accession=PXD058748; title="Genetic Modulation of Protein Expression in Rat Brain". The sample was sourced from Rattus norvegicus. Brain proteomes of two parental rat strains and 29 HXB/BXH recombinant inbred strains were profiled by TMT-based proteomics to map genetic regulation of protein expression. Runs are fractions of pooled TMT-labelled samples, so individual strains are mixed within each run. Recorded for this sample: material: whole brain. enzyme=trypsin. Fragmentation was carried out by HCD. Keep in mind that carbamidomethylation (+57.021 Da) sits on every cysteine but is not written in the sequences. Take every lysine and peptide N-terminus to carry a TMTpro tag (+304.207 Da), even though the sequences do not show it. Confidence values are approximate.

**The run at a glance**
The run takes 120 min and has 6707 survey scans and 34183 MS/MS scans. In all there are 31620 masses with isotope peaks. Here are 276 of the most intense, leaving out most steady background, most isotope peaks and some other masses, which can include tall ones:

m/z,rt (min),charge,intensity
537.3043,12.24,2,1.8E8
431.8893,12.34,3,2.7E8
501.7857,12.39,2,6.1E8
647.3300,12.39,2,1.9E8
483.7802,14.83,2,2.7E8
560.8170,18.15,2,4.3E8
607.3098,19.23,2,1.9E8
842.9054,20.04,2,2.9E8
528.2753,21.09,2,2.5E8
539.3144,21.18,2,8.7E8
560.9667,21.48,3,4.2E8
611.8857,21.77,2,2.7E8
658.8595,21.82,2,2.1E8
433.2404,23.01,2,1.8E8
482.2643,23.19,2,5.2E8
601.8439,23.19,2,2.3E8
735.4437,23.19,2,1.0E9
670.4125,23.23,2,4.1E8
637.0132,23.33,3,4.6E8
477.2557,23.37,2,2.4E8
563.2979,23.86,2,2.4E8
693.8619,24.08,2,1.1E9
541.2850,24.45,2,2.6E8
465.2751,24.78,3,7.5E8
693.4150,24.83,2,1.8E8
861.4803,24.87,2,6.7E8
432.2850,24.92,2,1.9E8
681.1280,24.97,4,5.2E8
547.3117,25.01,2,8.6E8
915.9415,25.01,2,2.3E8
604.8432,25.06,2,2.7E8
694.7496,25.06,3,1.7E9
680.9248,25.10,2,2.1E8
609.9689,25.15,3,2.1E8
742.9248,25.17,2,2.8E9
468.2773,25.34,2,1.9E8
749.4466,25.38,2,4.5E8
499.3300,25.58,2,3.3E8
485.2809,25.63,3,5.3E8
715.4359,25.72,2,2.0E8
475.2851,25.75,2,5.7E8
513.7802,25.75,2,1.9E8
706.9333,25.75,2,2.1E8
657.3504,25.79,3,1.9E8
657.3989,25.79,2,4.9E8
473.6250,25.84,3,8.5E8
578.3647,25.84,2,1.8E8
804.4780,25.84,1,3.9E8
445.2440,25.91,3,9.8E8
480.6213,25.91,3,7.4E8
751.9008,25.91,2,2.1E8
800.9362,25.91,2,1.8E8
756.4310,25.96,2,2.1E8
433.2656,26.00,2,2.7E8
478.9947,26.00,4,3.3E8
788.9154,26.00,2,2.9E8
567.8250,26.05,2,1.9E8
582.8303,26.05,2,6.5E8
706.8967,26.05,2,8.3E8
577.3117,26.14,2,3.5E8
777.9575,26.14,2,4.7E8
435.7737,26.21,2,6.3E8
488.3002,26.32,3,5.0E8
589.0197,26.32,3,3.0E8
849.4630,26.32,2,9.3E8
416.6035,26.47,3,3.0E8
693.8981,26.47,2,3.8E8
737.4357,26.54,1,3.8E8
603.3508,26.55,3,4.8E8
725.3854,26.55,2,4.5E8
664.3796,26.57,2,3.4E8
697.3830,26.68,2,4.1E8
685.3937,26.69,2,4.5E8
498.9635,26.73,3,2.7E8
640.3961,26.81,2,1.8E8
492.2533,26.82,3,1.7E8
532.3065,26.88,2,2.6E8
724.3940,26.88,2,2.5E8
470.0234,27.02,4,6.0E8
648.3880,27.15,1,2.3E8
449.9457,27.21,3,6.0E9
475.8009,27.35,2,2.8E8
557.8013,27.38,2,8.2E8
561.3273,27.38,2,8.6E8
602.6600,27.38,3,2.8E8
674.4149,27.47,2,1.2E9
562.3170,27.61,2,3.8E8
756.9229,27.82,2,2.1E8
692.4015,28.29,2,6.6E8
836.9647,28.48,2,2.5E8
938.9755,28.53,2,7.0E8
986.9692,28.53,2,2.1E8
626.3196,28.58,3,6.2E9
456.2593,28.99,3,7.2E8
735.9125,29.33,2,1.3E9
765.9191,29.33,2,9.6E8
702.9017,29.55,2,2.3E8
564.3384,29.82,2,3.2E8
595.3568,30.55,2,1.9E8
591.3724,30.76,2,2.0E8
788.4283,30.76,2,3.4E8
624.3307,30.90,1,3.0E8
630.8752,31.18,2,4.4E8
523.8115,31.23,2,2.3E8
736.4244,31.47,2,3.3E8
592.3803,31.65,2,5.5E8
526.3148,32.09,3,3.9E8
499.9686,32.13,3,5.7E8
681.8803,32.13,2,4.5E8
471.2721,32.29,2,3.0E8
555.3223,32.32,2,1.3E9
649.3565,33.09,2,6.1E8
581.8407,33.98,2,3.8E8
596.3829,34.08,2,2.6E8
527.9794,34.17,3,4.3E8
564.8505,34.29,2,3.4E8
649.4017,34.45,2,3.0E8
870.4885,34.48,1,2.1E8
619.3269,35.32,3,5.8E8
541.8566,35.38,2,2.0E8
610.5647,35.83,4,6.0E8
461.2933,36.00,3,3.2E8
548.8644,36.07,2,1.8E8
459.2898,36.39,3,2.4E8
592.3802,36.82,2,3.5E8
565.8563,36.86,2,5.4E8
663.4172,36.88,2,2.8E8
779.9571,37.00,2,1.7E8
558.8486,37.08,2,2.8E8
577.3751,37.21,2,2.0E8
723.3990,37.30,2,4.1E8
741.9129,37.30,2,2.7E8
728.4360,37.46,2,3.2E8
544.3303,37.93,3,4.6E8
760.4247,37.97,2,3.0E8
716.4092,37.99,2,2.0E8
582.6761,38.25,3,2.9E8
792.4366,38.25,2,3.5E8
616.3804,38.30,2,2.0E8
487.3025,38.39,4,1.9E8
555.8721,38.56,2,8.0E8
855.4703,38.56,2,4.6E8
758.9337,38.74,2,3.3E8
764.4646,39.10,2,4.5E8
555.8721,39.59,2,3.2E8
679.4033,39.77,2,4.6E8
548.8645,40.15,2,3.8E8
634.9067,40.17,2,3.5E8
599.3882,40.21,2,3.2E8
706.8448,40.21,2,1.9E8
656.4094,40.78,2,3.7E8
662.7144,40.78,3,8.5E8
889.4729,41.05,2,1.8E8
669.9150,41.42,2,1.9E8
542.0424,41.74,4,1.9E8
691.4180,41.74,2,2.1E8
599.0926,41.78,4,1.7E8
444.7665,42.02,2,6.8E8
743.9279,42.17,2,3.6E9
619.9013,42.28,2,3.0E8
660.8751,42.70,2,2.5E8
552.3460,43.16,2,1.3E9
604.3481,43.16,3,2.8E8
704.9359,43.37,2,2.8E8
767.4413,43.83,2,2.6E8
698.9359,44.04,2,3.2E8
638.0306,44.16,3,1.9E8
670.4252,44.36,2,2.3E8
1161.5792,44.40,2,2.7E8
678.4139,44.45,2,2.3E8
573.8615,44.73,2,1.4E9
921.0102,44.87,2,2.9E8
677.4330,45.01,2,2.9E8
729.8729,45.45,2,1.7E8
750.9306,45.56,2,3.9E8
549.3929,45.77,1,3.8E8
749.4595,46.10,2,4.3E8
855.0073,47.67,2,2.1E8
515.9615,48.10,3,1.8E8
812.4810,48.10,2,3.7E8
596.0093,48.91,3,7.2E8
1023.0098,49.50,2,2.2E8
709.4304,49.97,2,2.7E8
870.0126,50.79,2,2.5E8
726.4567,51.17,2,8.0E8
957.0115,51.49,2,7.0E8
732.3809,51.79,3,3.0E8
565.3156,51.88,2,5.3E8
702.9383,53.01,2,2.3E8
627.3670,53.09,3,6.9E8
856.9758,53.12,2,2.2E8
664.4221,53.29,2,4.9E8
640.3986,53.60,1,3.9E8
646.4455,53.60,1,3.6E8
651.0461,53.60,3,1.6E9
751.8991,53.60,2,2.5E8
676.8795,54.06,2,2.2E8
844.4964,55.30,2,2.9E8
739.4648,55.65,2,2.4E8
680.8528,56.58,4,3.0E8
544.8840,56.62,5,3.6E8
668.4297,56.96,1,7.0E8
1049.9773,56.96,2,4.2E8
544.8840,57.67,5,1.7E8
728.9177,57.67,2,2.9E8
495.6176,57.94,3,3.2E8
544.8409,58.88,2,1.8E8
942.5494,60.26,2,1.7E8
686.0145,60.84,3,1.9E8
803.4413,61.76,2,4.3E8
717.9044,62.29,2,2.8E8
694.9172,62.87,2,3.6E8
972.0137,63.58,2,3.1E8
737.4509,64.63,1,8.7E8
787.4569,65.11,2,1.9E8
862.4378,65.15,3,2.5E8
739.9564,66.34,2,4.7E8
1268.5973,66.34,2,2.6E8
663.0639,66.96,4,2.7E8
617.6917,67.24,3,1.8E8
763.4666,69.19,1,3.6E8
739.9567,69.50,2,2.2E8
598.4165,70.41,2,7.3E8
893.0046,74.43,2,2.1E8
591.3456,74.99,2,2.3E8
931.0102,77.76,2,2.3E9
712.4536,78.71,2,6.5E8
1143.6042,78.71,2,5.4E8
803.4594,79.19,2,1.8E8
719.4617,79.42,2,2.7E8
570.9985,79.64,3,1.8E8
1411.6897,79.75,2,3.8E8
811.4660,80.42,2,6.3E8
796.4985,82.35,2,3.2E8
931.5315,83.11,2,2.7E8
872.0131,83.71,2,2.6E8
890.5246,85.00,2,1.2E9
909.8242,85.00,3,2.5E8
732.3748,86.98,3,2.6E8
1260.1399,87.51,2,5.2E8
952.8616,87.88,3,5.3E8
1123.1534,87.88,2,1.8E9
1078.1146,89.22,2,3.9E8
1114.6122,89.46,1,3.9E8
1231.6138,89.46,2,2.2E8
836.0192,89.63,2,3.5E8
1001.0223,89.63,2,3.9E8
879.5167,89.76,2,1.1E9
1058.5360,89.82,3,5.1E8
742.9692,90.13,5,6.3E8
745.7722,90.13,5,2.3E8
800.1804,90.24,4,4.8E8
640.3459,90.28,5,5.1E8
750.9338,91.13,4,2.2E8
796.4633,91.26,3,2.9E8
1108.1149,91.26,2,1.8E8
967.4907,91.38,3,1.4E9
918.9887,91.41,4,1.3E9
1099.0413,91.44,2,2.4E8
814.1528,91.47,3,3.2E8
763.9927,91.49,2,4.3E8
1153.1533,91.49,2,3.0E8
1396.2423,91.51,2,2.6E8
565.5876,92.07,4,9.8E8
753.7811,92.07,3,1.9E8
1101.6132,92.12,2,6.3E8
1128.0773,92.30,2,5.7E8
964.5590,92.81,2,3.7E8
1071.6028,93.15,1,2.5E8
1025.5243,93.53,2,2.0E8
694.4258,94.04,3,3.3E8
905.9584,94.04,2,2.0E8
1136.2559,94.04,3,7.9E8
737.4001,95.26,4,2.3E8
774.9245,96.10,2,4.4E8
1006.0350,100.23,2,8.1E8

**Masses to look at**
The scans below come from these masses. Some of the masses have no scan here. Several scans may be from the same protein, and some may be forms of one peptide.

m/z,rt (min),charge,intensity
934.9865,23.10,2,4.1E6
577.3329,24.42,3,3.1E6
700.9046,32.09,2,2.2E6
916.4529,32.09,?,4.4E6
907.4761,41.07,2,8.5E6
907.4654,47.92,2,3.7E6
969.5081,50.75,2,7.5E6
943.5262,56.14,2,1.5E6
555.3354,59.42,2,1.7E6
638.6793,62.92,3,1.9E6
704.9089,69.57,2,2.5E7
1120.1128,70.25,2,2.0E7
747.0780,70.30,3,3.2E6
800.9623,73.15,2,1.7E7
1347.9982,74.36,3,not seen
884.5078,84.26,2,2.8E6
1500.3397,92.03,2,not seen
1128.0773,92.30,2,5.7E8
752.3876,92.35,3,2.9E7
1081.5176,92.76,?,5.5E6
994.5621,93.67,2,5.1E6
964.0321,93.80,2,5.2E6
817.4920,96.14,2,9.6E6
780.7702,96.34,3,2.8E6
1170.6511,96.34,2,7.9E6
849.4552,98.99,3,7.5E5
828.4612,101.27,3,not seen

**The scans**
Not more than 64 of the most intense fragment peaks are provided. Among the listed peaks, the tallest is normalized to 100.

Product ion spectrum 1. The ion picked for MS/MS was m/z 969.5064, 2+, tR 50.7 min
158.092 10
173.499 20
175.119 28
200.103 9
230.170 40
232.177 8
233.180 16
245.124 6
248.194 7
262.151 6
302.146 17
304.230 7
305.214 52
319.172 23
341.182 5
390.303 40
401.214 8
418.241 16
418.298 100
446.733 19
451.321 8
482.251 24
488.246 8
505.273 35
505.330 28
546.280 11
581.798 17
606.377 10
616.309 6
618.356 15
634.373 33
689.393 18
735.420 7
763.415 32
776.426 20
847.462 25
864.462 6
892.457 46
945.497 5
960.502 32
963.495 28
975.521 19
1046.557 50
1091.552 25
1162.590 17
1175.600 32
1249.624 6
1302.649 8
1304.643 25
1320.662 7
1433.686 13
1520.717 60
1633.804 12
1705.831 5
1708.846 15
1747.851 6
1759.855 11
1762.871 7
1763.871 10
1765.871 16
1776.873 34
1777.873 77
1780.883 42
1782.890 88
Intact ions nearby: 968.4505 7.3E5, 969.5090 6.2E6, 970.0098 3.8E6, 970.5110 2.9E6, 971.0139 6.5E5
Interpreted peaks: {"418.30": "b1", "1520.72": "y15", "305.21": "intact tag", "1046.56": "y11", "892.46": "b5", "390.30": "a1", "505.27": "y5", "634.37": "b3", "960.50": "parent-H2O^2", "763.42": "b4", "1175.60": "y12", "175.12": "y1", "505.33": "b2", "963.50": "b6", "1091.55": "b7", "847.46": "y9", "1304.64": "y13", "319.17": "y3", "776.43": "y8", "975.52": "y10", "689.39": "y7", "1162.59": "b8", "302.15": "y3-NH3", "418.24": "y4", "618.36": "y6", "1433.69": "y14", "606.38": "a3", "158.09": "y1-NH3", "200.10": "AQ internal", "488.25": "y5-NH3", "1302.65": "b10-H2O", "401.21": "y4-NH3", "735.42": "a4", "1320.66": "b10", "1249.62": "b9", "245.12": "y2-NH3", "864.46": "a5", "262.15": "y2"}
Candidates, best first: {"LSEEEAQASAISVGSR": "99%"}

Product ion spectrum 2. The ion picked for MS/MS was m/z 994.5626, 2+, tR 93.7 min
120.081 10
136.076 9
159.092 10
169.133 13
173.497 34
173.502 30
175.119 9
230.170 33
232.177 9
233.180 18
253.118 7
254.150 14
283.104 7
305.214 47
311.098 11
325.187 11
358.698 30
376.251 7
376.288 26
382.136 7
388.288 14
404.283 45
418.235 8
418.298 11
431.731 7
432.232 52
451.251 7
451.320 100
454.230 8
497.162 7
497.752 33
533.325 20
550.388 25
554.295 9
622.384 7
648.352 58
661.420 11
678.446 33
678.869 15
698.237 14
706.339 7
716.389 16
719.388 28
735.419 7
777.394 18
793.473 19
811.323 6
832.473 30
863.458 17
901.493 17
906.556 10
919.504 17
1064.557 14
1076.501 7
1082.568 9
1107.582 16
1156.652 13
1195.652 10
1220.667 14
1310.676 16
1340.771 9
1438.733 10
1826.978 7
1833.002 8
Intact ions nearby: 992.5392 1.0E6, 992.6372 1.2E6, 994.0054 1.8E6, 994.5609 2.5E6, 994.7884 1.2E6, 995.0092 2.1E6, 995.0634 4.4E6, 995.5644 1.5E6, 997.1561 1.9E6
Interpreted peaks: {"451.32": "y1", "648.35": "b3", "305.21": "intact tag", "404.28": "b1", "678.45": "y3", "832.47": "b5", "719.39": "b4", "376.29": "a1", "550.39": "y2", "533.33": "b2", "793.47": "y4", "919.50": "b6", "901.49": "b6-H2O", "1310.68": "b9", "1064.56": "b7-H2O", "1156.65": "y7", "661.42": "y3-NH3", "1195.65": "b8", "1438.73": "b10", "906.56": "y5", "1082.57": "b7", "1340.77": "y9", "136.08": "immonium Y"}
Candidates, best first: {"VEDALSYLDQVK": "99%"}

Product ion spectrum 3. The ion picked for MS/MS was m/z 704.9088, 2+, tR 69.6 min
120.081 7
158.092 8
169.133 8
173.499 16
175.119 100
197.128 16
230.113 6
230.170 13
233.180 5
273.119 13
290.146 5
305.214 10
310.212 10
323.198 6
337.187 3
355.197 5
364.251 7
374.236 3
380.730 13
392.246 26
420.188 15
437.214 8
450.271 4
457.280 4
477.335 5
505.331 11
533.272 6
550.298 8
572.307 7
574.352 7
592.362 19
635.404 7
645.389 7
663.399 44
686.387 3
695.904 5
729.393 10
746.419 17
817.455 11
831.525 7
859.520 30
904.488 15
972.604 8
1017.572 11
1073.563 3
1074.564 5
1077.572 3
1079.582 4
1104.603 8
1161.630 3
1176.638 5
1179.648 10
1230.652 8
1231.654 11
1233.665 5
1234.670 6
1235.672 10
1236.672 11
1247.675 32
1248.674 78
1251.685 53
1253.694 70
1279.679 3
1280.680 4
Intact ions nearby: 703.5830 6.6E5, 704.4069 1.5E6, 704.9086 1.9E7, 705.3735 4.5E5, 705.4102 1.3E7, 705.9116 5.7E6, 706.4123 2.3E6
Interpreted peaks: {"175.12": "y1", "663.40": "b4", "859.52": "b6", "392.25": "b1", "592.36": "b3", "746.42": "y6", "197.13": "PV internal", "904.49": "y8", "420.19": "y3-NH3", "273.12": "y2-NH3", "817.46": "y7", "1017.57": "y9", "505.33": "b2", "310.21": "PVI internal", "305.21": "intact tag", "729.39": "y6-NH3", "158.09": "y1-NH3", "550.30": "y4", "972.60": "b7", "437.21": "y3", "169.13": "PV-CO internal", "635.40": "a4", "572.31": "PVIFD internal", "574.35": "b3-H2O", "645.39": "b4-H2O", "120.08": "immonium F", "364.25": "a1", "831.53": "a6", "533.27": "y4-NH3", "290.15": "y2", "695.90": "parent-H2O^2", "355.20": "SAPV internal", "477.34": "a2", "457.28": "PVIF internal"}
Candidates, best first: {"SISAPVIFDR": "99%"}

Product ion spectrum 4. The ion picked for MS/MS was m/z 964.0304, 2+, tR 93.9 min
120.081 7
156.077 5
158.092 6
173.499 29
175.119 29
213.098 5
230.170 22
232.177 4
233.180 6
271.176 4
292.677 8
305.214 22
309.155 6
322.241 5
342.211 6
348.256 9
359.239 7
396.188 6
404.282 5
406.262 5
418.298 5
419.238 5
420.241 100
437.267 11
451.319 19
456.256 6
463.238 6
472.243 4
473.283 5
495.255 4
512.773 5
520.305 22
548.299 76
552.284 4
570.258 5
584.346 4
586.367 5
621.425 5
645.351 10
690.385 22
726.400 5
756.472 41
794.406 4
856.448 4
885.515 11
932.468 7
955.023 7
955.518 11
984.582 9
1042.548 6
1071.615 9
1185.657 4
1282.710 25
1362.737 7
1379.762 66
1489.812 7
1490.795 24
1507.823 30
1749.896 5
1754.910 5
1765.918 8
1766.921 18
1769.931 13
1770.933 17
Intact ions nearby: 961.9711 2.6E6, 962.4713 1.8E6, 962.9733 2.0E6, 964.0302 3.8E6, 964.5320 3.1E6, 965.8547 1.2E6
Interpreted peaks: {"420.24": "b1", "548.30": "b2", "1379.76": "y13", "756.47": "y7", "1507.82": "y14", "175.12": "y1", "1282.71": "y12", "1490.80": "y14-NH3", "520.31": "a2", "305.21": "intact tag", "690.39": "y13^2", "885.52": "y8", "955.52": "parent-NH3^2", "645.35": "b3", "984.58": "y9", "1071.62": "y10", "359.24": "y3", "955.02": "parent-H2O^2", "1362.74": "y13-NH3", "1489.81": "y14-H2O", "309.16": "PPN internal", "456.26": "y4-NH3", "342.21": "y3-NH3", "158.09": "y1-NH3", "1042.55": "b7", "396.19": "PPNS internal", "473.28": "y4", "586.37": "y5", "1185.66": "y11", "856.45": "b5", "271.18": "y2-NH3", "495.26": "PPNSV internal"}
Candidates, best first: {"DQPPNSVEGLLNALR": "99%"}

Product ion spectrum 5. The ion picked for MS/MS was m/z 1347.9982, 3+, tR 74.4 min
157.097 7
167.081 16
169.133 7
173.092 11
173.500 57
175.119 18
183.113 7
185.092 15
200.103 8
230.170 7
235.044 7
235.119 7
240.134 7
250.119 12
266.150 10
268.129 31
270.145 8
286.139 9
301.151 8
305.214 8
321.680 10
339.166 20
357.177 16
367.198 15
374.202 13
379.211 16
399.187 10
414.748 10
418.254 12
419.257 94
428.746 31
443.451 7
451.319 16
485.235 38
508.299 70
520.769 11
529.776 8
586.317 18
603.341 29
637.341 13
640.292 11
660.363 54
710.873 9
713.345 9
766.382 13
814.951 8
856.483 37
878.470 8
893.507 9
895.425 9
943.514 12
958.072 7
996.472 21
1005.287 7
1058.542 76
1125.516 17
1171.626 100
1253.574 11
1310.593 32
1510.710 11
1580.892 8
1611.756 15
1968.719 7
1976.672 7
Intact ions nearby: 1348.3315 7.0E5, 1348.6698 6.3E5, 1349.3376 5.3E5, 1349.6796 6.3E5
Interpreted peaks: {"1171.63": "b9", "419.26": "b1", "1058.54": "b8", "508.30": "y4", "660.36": "b4", "485.24": "PSTAQ internal", "856.48": "b6", "1310.59": "y11", "268.13": "PST-H2O internal", "603.34": "b3", "996.47": "y8", "339.17": "PSGP internal", "586.32": "b3-NH3", "175.12": "y1", "1125.52": "y9", "357.18": "QVE internal", "167.08": "PS-H2O internal", "1611.76": "y14", "185.09": "PS internal", "637.34": "y5", "766.38": "y6", "943.51": "b7", "1253.57": "y10", "1510.71": "y13", "173.09": "TA internal", "399.19": "PVSD internal", "895.43": "y7", "286.14": "PST internal", "305.21": "intact tag", "301.15": "TAQ internal", "200.10": "AQ internal", "157.10": "PS-CO internal", "235.12": "PH internal"}
Candidates, best first: {"NPSGPVSDLPSTAQVEPSVTYTSLGQETEEEPHVR": "99%"}

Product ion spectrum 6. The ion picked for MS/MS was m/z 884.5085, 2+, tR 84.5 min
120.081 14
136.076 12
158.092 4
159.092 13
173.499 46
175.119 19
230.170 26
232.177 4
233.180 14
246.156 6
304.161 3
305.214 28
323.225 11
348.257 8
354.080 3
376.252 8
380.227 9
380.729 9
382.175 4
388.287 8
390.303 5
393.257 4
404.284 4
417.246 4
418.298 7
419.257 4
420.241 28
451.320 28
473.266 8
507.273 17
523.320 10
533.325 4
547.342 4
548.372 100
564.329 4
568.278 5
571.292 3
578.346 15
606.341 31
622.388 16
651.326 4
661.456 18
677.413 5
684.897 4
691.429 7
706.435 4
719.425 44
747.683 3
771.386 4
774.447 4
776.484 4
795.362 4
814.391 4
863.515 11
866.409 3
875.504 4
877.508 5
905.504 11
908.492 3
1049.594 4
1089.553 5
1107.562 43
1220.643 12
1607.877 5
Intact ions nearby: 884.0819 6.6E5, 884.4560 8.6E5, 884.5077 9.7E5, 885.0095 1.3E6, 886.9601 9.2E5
Interpreted peaks: {"548.37": "y2", "719.43": "b4", "1107.56": "b7", "606.34": "b3", "305.21": "intact tag", "420.24": "b1", "451.32": "y1", "661.46": "y3", "507.27": "b2", "578.35": "a3", "159.09": "immonium W", "1220.64": "b8", "863.52": "y5", "905.50": "b5", "691.43": "a4", "877.51": "a5", "1089.55": "b7-H2O", "776.48": "y4", "875.50": "parent-H2O^2", "1049.59": "y6"}
Candidates, best first: {"DSVLWSDIPK": "99%"}

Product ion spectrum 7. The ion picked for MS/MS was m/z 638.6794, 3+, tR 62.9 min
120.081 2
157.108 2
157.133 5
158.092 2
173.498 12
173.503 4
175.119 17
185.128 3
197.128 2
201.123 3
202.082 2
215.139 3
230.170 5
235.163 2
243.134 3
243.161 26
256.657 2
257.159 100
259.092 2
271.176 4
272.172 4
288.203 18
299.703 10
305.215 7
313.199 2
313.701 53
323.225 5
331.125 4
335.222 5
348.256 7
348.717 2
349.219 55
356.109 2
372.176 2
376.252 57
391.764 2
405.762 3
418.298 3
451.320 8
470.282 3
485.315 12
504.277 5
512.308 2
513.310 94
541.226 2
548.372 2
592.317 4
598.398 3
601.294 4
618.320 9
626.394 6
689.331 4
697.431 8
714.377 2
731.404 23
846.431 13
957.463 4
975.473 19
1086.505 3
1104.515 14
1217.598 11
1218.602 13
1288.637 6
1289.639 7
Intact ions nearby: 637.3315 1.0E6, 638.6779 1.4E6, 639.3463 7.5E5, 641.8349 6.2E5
Interpreted peaks: {"257.16": "b2^2", "513.31": "b2", "376.25": "b1", "349.22": "b4^2", "313.70": "b3^2", "731.40": "y6", "975.47": "y8", "288.20": "y2", "175.12": "y1", "1104.52": "y9", "1218.60": "y10 isotope", "846.43": "y7", "485.32": "a2", "1217.60": "y10", "618.32": "y5", "697.43": "b4", "1289.64": "y11 isotope", "348.26": "a1", "305.22": "intact tag", "1288.64": "y11", "626.39": "b3", "157.13": "LA-CO internal", "504.28": "y4", "592.32": "b8^2", "957.46": "y8-H2O", "601.29": "y5-NH3", "271.18": "y2-NH3", "331.13": "NSE internal", "470.28": "b6^2", "215.14": "LE-CO internal", "185.13": "LA internal", "405.76": "b5^2", "243.13": "LE internal", "1086.51": "y9-H2O", "598.40": "a3", "259.09": "EE internal", "202.08": "NS internal", "158.09": "y1-NH3", "372.18": "LEE internal", "157.11": "y1-H2O", "714.38": "y6-NH3"}
Candidates, best first: {"AHLALEEDLNSEIR": "99%"}

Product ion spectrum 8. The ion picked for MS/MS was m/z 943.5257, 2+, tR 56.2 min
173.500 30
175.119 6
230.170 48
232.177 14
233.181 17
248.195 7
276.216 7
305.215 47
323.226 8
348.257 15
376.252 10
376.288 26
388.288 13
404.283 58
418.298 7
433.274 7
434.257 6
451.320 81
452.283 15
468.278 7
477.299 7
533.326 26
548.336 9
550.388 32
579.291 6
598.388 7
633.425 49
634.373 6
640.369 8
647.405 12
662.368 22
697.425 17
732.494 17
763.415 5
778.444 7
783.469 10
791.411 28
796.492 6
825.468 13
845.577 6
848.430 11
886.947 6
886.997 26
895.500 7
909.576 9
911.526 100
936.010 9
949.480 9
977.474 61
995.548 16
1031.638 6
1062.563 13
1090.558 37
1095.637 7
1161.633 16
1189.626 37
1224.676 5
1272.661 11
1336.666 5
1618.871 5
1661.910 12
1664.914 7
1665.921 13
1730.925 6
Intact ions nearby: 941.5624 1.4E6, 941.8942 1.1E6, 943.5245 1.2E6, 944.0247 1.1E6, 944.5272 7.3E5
Interpreted peaks: {"911.53": "parent-CH4SO^2", "451.32": "y1", "977.47": "b6", "404.28": "b1", "633.43": "y3-CH4SO", "305.22": "intact tag", "1090.56": "b7", "1189.63": "b8", "550.39": "y2", "791.41": "b4", "533.33": "b2", "376.29": "a1", "662.37": "b3", "697.43": "y3", "732.49": "y4-CH4SO", "1161.63": "a8", "1062.56": "a7", "1272.66": "b9-CH4SO", "848.43": "b5", "909.58": "y5", "949.48": "a6", "1095.64": "y7", "845.58": "y5-CH4SO", "796.49": "y4", "1031.64": "y7-CH4SO", "634.37": "a3", "1224.68": "y8", "1336.67": "b9", "763.42": "a4"}
Candidates, best first: {"VEEEGEIVM[+15.9949]VK": "99%"}

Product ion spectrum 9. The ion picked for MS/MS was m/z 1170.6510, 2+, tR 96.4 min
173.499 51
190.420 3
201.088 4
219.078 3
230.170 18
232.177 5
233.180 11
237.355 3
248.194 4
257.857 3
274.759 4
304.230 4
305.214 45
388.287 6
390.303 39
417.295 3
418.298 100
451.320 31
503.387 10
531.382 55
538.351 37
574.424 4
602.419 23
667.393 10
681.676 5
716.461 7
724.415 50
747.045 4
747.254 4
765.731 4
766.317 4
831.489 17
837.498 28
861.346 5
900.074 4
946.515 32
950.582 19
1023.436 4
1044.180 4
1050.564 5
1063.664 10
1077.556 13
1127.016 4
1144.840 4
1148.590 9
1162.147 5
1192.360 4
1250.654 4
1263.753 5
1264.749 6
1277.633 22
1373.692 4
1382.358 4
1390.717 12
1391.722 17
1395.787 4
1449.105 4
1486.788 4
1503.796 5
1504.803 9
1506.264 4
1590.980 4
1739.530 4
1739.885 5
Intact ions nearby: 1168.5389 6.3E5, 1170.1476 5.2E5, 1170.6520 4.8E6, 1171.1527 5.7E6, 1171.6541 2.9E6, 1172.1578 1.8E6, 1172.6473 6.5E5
Interpreted peaks: {"418.30": "b1", "531.38": "b2", "724.42": "y4", "305.21": "intact tag", "390.30": "a1", "538.35": "y2", "946.52": "b6", "451.32": "y1", "837.50": "y5", "602.42": "b3", "1277.63": "b9", "950.58": "y6", "1391.72": "b10 isotope", "831.49": "b5", "1077.56": "b7", "1390.72": "b10", "667.39": "y3", "503.39": "a2", "1063.66": "y7", "1148.59": "b8", "716.46": "b4", "1264.75": "y9 isotope", "1162.15": "parent-NH3^2", "1503.80": "b11", "1263.75": "y9", "1486.79": "b11-NH3", "574.42": "a3", "1373.69": "b10-NH3", "201.09": "AE internal"}
Candidates, best first: {"LIANDDMAELLLGESK": "99%"}

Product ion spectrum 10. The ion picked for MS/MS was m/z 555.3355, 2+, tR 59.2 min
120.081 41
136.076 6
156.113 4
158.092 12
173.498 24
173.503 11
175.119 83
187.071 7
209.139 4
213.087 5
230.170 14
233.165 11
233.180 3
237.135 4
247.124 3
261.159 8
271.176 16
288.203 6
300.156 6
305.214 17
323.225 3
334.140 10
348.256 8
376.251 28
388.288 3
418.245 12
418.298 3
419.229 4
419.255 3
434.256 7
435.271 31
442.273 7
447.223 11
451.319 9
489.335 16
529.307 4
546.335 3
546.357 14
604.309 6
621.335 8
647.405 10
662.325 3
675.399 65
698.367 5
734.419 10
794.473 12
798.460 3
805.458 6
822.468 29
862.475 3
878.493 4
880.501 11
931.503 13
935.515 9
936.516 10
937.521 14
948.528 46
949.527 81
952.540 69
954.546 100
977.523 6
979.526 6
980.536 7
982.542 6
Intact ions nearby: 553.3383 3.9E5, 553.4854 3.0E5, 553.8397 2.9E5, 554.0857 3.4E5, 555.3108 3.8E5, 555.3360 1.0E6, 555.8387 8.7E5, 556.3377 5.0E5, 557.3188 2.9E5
Interpreted peaks: {"175.12": "y1", "675.40": "b4", "120.08": "immonium F", "435.27": "y3", "822.47": "b5", "376.25": "b1", "305.21": "intact tag", "489.34": "b2", "271.18": "y2-NH3", "794.47": "a5", "158.09": "y1-NH3", "418.25": "y3-NH3", "447.22": "LADF internal", "334.14": "ADF internal", "734.42": "y6", "647.41": "a4", "348.26": "a1", "621.34": "y5", "288.20": "y2", "300.16": "LAD internal", "604.31": "y5-NH3", "546.34": "parent-H2O^2"}
Candidates, best first: {"ALADFIR": "65%", "another sequence or form": "35%"}

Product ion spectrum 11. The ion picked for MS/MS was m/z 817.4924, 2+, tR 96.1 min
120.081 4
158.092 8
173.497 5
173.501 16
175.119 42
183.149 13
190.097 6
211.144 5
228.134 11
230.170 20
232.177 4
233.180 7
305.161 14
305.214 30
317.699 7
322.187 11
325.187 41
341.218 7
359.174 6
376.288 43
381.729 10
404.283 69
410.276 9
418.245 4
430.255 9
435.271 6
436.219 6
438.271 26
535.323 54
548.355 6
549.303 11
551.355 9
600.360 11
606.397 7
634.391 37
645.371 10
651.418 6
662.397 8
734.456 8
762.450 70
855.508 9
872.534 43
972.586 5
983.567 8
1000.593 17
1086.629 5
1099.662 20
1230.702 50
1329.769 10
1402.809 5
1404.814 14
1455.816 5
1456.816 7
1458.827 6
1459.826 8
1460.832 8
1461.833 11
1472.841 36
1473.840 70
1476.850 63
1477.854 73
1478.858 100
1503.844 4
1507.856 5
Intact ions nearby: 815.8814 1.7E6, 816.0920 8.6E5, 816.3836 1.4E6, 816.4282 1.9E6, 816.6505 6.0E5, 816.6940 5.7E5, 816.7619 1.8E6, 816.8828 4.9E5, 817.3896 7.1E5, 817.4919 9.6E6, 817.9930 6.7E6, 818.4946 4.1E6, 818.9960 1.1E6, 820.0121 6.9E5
Interpreted peaks: {"762.45": "b4", "404.28": "b1", "535.32": "b2", "1230.70": "y10", "872.53": "y7", "376.29": "a1", "175.12": "y1", "325.19": "VQP internal", "634.39": "b3", "305.21": "intact tag", "438.27": "VQPI internal", "1099.66": "y9", "1000.59": "y8", "305.16": "y2-NH3", "183.15": "PI-CO internal", "228.13": "VQ internal", "322.19": "y2", "645.37": "y5-NH3", "551.36": "PINLI internal", "855.51": "y7-NH3", "662.40": "y5", "158.09": "y1-NH3", "734.46": "a4", "983.57": "y8-NH3", "341.22": "INL internal", "606.40": "a3", "435.27": "y3", "359.17": "MVQ internal", "548.36": "y4", "211.14": "PI internal", "972.59": "b6", "1086.63": "b7", "120.08": "immonium F", "418.25": "y3-NH3"}
Candidates, best first: {"VMVQPINLIFR": "99%"}

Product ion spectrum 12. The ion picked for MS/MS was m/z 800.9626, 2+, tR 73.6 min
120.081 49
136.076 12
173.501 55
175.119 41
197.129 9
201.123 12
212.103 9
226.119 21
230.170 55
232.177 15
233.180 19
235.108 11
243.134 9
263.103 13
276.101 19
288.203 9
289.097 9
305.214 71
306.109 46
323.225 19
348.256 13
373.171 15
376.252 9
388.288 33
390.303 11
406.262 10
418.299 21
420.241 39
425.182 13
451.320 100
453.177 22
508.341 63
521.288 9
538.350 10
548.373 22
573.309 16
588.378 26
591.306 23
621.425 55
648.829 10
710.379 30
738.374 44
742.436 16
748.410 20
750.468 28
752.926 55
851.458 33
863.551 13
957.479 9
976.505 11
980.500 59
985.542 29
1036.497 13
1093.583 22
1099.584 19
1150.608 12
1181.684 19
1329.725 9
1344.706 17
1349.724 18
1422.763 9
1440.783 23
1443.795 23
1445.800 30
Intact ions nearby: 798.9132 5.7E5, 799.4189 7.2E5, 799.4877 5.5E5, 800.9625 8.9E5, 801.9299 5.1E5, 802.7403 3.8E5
Interpreted peaks: {"451.32": "y1", "305.21": "intact tag", "508.34": "y2", "980.50": "b6", "621.43": "y3", "120.08": "immonium F", "738.37": "b4", "420.24": "b1", "851.46": "b5", "710.38": "a4", "750.47": "y4", "591.31": "b3", "1093.58": "b7", "1181.68": "y8", "863.55": "y5", "1150.61": "b8"}
Candidates, best first: {"DGNFLELGK": "99%"}

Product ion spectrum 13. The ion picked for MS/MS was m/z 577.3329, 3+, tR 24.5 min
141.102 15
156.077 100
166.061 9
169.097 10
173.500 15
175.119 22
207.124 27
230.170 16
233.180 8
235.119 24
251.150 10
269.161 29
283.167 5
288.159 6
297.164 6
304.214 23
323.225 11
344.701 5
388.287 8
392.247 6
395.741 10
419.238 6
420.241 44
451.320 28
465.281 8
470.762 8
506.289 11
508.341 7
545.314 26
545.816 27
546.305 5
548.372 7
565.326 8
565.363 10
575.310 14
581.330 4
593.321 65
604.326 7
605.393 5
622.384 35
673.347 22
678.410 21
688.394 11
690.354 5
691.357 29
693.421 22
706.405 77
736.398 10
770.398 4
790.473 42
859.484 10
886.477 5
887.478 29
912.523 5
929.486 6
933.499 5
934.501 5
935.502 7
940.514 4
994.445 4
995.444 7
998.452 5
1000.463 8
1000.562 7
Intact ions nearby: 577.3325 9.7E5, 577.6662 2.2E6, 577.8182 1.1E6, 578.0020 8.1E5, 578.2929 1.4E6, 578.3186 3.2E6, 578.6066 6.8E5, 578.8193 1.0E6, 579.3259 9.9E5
Interpreted peaks: {"706.41": "b4", "593.32": "b3", "790.47": "y6", "622.38": "y4", "451.32": "y1", "693.42": "y5", "678.41": "a4", "575.31": "b3-H2O", "506.29": "b2", "688.39": "b4-H2O", "395.74": "y6^2", "565.36": "y3", "470.76": "b6^2", "565.33": "a3", "508.34": "y2", "392.25": "b1", "912.52": "a6", "940.51": "b6"}
Candidates, best first: {"SNSLPHPAGGGK": "99%"}

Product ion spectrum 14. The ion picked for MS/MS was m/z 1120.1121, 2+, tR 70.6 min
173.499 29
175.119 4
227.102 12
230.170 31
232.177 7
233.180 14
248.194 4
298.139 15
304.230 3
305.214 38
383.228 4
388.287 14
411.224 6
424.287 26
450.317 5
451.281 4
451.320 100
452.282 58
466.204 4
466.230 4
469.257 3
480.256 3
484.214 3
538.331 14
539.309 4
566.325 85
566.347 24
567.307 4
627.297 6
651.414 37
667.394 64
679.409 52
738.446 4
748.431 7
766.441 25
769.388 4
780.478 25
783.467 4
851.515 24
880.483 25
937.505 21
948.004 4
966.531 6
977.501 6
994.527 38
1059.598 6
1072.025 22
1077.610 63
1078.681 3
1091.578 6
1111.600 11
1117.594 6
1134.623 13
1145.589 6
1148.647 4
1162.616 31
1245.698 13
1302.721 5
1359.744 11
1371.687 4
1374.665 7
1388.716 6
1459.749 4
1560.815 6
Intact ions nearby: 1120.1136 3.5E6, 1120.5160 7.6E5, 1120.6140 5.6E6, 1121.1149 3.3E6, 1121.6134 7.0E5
Interpreted peaks: {"451.32": "y1", "566.33": "b2", "667.39": "y3", "1077.61": "y7", "452.28": "b1", "679.41": "b3", "305.21": "intact tag", "994.53": "b7", "651.41": "a3", "1162.62": "b9", "424.29": "a1", "780.48": "y4", "766.44": "b4", "880.48": "b5", "851.52": "y5", "566.35": "y2", "937.51": "b6", "298.14": "APE internal", "538.33": "a2", "1245.70": "y9", "1134.62": "a9", "227.10": "PE internal", "1111.60": "parent-NH3^2", "1359.74": "y11", "748.43": "b4-H2O", "411.22": "PEAI internal", "1560.82": "y13", "977.50": "b7-NH3", "966.53": "a7", "1059.60": "y7-H2O", "1388.72": "b11", "627.30": "PEAITD internal", "1145.59": "b9-NH3", "1091.58": "b8", "1302.72": "y10", "1148.65": "y8", "1459.75": "b12", "466.23": "PAPEA internal", "738.45": "a4", "1371.69": "b11-NH3"}
Candidates, best first: {"FNISNGGPAPEAITDK": "99%"}

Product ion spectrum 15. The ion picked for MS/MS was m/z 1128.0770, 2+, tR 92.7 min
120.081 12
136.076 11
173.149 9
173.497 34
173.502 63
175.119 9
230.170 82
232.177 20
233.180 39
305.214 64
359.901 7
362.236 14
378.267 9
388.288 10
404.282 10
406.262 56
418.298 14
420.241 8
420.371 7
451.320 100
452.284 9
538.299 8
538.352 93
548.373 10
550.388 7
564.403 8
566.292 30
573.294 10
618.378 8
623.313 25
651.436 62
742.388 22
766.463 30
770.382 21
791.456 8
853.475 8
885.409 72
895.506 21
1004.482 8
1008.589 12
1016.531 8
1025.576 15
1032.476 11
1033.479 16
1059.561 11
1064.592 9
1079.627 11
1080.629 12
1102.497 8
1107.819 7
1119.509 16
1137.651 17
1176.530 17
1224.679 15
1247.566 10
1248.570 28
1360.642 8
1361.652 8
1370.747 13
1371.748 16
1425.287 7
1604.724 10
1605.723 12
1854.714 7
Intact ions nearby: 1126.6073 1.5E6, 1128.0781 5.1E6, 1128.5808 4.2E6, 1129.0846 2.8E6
Interpreted peaks: {"451.32": "y1", "538.35": "y2", "885.41": "b5", "305.21": "intact tag", "651.44": "y3", "406.26": "b1", "566.29": "b2", "766.46": "y4", "623.31": "b3", "742.39": "a4", "770.38": "b4", "895.51": "y5", "1176.53": "b8", "1119.51": "b7", "1371.75": "y10 isotope", "1370.75": "y10", "1605.72": "b12 isotope", "120.08": "immonium F", "1080.63": "y7 isotope", "1008.59": "y6", "1032.48": "b6", "1079.63": "y7", "1604.72": "b12", "1247.57": "b9", "378.27": "a1", "1004.48": "a6", "1361.65": "b10 isotope", "1360.64": "b10", "538.30": "a2"}
Candidates, best first: {"TCGFDFSGALEDISK": "99%"}

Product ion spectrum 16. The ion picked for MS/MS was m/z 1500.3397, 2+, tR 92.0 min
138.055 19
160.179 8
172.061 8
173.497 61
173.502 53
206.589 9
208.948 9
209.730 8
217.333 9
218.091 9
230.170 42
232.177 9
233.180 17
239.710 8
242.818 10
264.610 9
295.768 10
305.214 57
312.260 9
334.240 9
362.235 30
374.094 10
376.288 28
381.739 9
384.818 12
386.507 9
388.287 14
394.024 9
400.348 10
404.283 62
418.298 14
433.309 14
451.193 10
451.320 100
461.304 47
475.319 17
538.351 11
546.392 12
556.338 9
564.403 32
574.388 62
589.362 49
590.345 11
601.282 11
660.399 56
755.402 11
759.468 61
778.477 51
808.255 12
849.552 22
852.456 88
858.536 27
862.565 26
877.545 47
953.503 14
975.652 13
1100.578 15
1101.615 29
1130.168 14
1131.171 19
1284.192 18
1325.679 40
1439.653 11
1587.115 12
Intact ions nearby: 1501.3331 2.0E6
Interpreted peaks: {"451.32": "y1", "404.28": "b1", "759.47": "b5", "305.21": "intact tag", "660.40": "b4", "589.36": "b3", "564.40": "y2", "376.29": "a1", "858.54": "b6", "862.57": "y5", "475.32": "b2", "433.31": "y1-H2O", "975.65": "y6", "546.39": "y2-H2O"}
Candidates, best first: {"VANAVVQNAEQGPNAEQLGQLLK": "90%"}

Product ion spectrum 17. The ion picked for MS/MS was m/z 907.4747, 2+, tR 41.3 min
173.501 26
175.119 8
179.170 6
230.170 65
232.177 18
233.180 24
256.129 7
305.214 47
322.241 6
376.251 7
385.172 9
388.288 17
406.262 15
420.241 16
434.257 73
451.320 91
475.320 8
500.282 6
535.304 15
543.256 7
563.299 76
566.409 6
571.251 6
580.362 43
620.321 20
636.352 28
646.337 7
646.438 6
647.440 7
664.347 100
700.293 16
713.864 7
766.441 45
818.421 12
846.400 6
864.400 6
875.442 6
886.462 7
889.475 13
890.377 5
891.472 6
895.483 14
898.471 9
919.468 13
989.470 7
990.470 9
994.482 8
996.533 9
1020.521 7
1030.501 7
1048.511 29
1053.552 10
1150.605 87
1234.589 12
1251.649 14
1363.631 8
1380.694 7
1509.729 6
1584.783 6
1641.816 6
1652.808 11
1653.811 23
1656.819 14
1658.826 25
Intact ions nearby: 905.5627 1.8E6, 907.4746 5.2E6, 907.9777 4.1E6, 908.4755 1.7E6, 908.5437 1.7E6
Interpreted peaks: {"664.35": "b3", "451.32": "y1", "1150.61": "y7", "563.30": "b2", "434.26": "b1", "305.21": "intact tag", "766.44": "y3", "580.36": "y2", "1048.51": "b7", "636.35": "a3", "700.29": "PGTEWE internal", "406.26": "a1", "535.30": "a2", "895.48": "y4", "1251.65": "y8", "919.47": "b6", "1234.59": "b8", "818.42": "b5", "1053.55": "y6", "898.47": "parent-H2O^2", "996.53": "y5", "385.17": "ETPG internal", "1363.63": "b9", "256.13": "TPG internal", "646.34": "b3-H2O", "1030.50": "b7-H2O", "1020.52": "a7", "1380.69": "y9", "571.25": "PGTEW internal", "891.47": "a6"}
Candidates, best first: {"EETPGTEWEK": "99%"}

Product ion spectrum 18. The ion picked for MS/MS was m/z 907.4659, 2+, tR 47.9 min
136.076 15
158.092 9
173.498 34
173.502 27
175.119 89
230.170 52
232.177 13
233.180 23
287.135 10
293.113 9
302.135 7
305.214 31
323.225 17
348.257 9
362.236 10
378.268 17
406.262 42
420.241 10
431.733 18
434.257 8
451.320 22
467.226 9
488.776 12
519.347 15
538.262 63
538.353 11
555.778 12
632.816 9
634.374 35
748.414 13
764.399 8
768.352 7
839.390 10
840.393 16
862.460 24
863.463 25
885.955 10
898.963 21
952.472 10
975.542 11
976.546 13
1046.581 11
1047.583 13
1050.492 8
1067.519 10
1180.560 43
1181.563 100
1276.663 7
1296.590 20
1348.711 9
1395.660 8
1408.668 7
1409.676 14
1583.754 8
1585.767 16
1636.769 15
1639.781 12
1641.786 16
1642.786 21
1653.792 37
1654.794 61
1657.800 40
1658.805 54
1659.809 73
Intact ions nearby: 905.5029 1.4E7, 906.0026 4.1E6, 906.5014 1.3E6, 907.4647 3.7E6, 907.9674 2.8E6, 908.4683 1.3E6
Interpreted peaks: {"175.12": "y1", "538.26": "y4", "1180.56": "y10", "406.26": "b1", "634.37": "b3", "305.21": "intact tag", "863.46": "b5 isotope", "862.46": "b5", "378.27": "a1", "136.08": "immonium Y", "519.35": "b2", "1047.58": "b7 isotope", "976.55": "b6 isotope", "748.41": "b4", "1046.58": "b7", "975.54": "b6", "839.39": "y7", "287.14": "y2-NH3", "952.47": "y8", "158.09": "y1-NH3", "467.23": "y3", "768.35": "y6", "1408.67": "y12", "1276.66": "b9", "302.14": "ATE internal"}
Candidates, best first: {"TLDNNLATEAYER": "99%"}

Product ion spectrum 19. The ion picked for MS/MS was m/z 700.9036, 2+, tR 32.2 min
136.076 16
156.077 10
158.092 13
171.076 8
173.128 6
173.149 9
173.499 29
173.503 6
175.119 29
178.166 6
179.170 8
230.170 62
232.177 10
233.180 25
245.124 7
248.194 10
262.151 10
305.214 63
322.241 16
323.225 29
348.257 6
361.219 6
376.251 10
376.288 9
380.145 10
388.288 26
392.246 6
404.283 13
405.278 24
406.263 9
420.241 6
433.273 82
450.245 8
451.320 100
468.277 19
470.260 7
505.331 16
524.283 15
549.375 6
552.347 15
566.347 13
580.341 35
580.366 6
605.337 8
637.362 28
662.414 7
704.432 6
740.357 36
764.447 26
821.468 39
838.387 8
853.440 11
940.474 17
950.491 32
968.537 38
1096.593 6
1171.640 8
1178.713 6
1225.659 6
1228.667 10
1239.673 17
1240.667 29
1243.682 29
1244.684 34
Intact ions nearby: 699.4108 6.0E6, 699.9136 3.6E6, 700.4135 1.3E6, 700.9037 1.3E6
Interpreted peaks: {"451.32": "y1", "433.27": "b1", "305.21": "intact tag", "821.47": "y5", "968.54": "y6", "580.34": "b2", "950.49": "b6", "637.36": "b3", "764.45": "y4", "405.28": "a1", "552.35": "a2", "566.35": "y2"}
Candidates, best first: {"QFGPTDK": "95%"}

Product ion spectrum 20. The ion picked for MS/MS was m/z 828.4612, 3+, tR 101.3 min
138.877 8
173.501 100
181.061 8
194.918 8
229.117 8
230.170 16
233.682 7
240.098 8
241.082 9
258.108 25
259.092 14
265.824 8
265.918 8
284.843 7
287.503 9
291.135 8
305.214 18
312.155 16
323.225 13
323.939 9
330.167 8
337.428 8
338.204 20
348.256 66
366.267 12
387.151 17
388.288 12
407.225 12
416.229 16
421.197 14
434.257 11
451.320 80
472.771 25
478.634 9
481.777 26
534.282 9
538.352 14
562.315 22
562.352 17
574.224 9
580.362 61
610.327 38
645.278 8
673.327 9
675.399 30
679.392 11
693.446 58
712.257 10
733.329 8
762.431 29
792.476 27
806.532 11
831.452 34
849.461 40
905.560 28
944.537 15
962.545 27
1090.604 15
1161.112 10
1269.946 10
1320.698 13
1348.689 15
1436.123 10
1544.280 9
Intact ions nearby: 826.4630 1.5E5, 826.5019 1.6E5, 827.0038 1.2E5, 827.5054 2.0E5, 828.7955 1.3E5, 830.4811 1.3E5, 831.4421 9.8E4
Interpreted peaks: {"451.32": "y1", "580.36": "y2", "693.45": "y3", "849.46": "b5", "831.45": "b5-H2O", "675.40": "b3", "762.43": "b4", "962.55": "b6", "562.32": "b2", "305.21": "intact tag", "387.15": "QEE internal", "562.35": "y2-H2O", "312.16": "LES-H2O internal", "1348.69": "b9", "1090.60": "b7", "944.54": "b6-H2O", "1320.70": "a9", "434.26": "b1", "806.53": "y4", "330.17": "LES internal"}
Candidates, best first: {"EQLSSLQEELESLLEK": "99%"}

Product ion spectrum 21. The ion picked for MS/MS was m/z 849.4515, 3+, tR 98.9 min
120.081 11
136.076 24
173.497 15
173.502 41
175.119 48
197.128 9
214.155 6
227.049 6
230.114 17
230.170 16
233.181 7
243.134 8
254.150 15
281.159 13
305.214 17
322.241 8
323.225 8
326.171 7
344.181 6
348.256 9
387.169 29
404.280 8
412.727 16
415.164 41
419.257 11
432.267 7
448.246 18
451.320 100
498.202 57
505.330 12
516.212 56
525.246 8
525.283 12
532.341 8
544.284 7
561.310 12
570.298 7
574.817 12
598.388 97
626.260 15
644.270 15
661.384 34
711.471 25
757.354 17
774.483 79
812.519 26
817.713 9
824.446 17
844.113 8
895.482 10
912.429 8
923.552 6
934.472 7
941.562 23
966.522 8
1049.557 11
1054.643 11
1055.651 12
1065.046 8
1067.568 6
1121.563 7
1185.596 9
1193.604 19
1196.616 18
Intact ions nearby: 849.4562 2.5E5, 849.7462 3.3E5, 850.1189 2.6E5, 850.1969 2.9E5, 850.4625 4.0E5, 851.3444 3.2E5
Interpreted peaks: {"175.12": "y1", "661.38": "b3", "136.08": "immonium Y", "824.45": "b4", "305.21": "intact tag", "281.16": "y4^2", "561.31": "y4", "1049.56": "b7-H2O", "419.26": "b1", "895.48": "b5", "966.52": "b6", "532.34": "b2", "544.28": "y4-NH3", "432.27": "y3", "1121.56": "y9-NH3", "934.47": "y7-H2O", "1067.57": "b7"}
Candidates, best first: {"NLEYAATVLESVYIDETRR": "99%"}

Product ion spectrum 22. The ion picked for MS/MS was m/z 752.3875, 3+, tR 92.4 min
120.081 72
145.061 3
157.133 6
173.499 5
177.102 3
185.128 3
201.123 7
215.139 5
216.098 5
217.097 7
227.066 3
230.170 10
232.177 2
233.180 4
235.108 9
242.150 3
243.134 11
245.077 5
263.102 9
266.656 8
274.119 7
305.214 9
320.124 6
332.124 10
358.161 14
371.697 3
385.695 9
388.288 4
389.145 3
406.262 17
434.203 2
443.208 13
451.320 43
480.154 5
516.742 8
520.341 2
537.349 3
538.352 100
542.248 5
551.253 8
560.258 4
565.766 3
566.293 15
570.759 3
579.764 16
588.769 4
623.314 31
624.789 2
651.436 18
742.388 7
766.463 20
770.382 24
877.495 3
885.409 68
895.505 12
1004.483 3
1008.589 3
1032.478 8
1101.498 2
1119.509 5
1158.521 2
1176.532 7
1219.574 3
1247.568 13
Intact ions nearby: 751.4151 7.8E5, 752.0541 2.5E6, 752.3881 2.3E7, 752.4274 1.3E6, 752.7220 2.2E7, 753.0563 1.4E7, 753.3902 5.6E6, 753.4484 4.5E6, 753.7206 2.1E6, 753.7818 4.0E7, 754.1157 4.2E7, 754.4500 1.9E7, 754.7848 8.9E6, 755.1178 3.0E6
Same neutral mass as scan 15, in a different charge state and at about the same time. Shared peaks include scan 15's b8, b9, y1, y2, y3, y4, y5 and y6.
Interpreted peaks: {"538.35": "y2", "120.08": "immonium F", "885.41": "b5", "451.32": "y1", "623.31": "b3", "770.38": "b4", "766.46": "y4", "651.44": "y3", "406.26": "b1", "566.29": "b2", "358.16": "LED internal", "1247.57": "b9", "895.51": "y5", "243.13": "LE internal", "235.11": "FS internal", "305.21": "intact tag", "263.10": "FD internal", "1032.48": "b6", "1176.53": "b8", "742.39": "a4", "217.10": "FS-H2O internal", "201.12": "IS internal", "320.12": "GFD internal", "157.13": "AL-CO internal", "245.08": "ED internal", "1119.51": "b7", "216.10": "SGA internal", "215.14": "LE-CO internal", "480.15": "CGFD internal", "185.13": "AL internal", "1219.57": "a9", "227.07": "ED-H2O internal", "1004.48": "a6", "1008.59": "y6", "145.06": "SG internal", "877.50": "y5-H2O", "242.15": "GAL internal", "1101.50": "b7-H2O", "1158.52": "b8-H2O", "520.34": "y2-H2O"}
Candidates, best first: {"TCGFDFSGALEDISK": "99%"}

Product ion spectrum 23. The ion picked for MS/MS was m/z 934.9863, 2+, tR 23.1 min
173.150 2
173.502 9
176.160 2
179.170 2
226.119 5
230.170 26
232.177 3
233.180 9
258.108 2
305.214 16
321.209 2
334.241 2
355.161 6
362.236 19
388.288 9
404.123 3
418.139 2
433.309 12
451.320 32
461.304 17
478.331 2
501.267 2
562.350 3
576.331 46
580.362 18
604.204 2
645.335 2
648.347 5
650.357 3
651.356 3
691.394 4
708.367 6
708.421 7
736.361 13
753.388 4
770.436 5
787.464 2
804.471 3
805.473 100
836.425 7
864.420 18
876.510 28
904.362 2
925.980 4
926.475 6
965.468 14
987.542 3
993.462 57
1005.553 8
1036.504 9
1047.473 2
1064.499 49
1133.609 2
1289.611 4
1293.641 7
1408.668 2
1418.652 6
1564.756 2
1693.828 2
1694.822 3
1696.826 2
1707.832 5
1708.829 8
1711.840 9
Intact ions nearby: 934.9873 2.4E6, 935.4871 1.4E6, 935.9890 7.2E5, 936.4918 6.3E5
Interpreted peaks: {"805.47": "y4", "993.46": "b6", "1064.50": "b7", "576.33": "b3", "451.32": "y1", "876.51": "y5", "362.24": "b1", "864.42": "b5", "580.36": "y2", "461.30": "b2", "305.21": "intact tag", "965.47": "a6", "736.36": "b4", "433.31": "a2", "1036.50": "a7", "1005.55": "y6", "708.42": "y3", "1293.64": "y8", "836.43": "a5", "355.16": "PQE internal", "926.48": "parent-NH3^2", "1418.65": "b10", "708.37": "a4", "226.12": "PQ internal", "1289.61": "b9", "925.98": "parent-H2O^2", "691.39": "y3-NH3", "987.54": "y6-H2O", "562.35": "y2-H2O", "404.12": "DCQ internal", "787.46": "y4-H2O", "258.11": "QE internal", "418.14": "CQE internal", "1408.67": "y9", "334.24": "a1", "1133.61": "y7", "1047.47": "b7-NH3"}
Candidates, best first: {"GVDCQEAPQEK": "99%"}

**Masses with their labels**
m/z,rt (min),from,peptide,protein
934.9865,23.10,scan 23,GVDCQEAPQEK,Atrx
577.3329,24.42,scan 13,SNSLPHPAGGGK,Dmwd
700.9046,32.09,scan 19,QFGPTDK,Acox3
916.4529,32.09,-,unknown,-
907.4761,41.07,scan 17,EETPGTEWEK,Cltb
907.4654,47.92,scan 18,TLDNNLATEAYER,Cdc42bpa
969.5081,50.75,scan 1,LSEEEAQASAISVGSR,Tbcb
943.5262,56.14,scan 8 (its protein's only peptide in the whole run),VEEEGEIVM[+15.9949]VK,Rapgef2 (rests on one peptide)
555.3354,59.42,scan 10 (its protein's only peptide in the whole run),ALADFIR (uncertain),"Cpb1, if the peptide is right (rests on one peptide)"
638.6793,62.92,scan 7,AHLALEEDLNSEIR,Atrx
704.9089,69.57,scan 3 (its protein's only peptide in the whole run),SISAPVIFDR,Snx2 (rests on one peptide)
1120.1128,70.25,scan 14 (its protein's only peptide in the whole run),FNISNGGPAPEAITDK,Pgm1 (rests on one peptide)
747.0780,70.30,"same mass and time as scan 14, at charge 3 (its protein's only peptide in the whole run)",FNISNGGPAPEAITDK,Pgm1 (rests on one peptide)
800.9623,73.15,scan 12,DGNFLELGK,Cacna2d3
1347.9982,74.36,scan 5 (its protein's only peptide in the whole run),NPSGPVSDLPSTAQVEPSVTYTSLGQETEEEPHVR,Slc35f1 (rests on one peptide)
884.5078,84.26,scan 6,DSVLWSDIPK,Acox3
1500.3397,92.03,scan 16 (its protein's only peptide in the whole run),VANAVVQNAEQGPNAEQLGQLLK,Ppp6r1 (rests on one peptide)
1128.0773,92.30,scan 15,TCGFDFSGALEDISK,Got2
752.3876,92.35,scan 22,TCGFDFSGALEDISK,Got2
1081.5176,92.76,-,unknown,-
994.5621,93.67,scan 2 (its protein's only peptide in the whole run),VEDALSYLDQVK,Sin3a (rests on one peptide)
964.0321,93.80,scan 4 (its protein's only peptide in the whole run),DQPPNSVEGLLNALR,Cyrib (rests on one peptide)
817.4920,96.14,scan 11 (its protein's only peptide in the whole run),VMVQPINLIFR,Snrpe (rests on one peptide)
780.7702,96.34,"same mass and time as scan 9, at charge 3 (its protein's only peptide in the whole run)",LIANDDMAELLLGESK,Ttc7b (rests on one peptide)
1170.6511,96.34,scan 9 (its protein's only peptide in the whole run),LIANDDMAELLLGESK,Ttc7b (rests on one peptide)
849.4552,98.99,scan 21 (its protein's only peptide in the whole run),NLEYAATVLESVYIDETRR,Pde1c (rests on one peptide)
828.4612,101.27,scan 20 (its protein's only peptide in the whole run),EQLSSLQEELESLLEK,Taf7 (rests on one peptide)

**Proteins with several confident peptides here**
- Scans 6 and 19: 2 peptides of Peroxisomal acyl-coenzyme A oxidase 3 (Acox3, Q63448). These scans cover residues 9-18 and 335-341 of its 700 residues.
- Scans 7 and 23: 2 peptides of Transcriptional regulator ATRX (Atrx, A0A8I6GFB1). These scans cover residues 404-417 and 594-604 of its 2471 residues.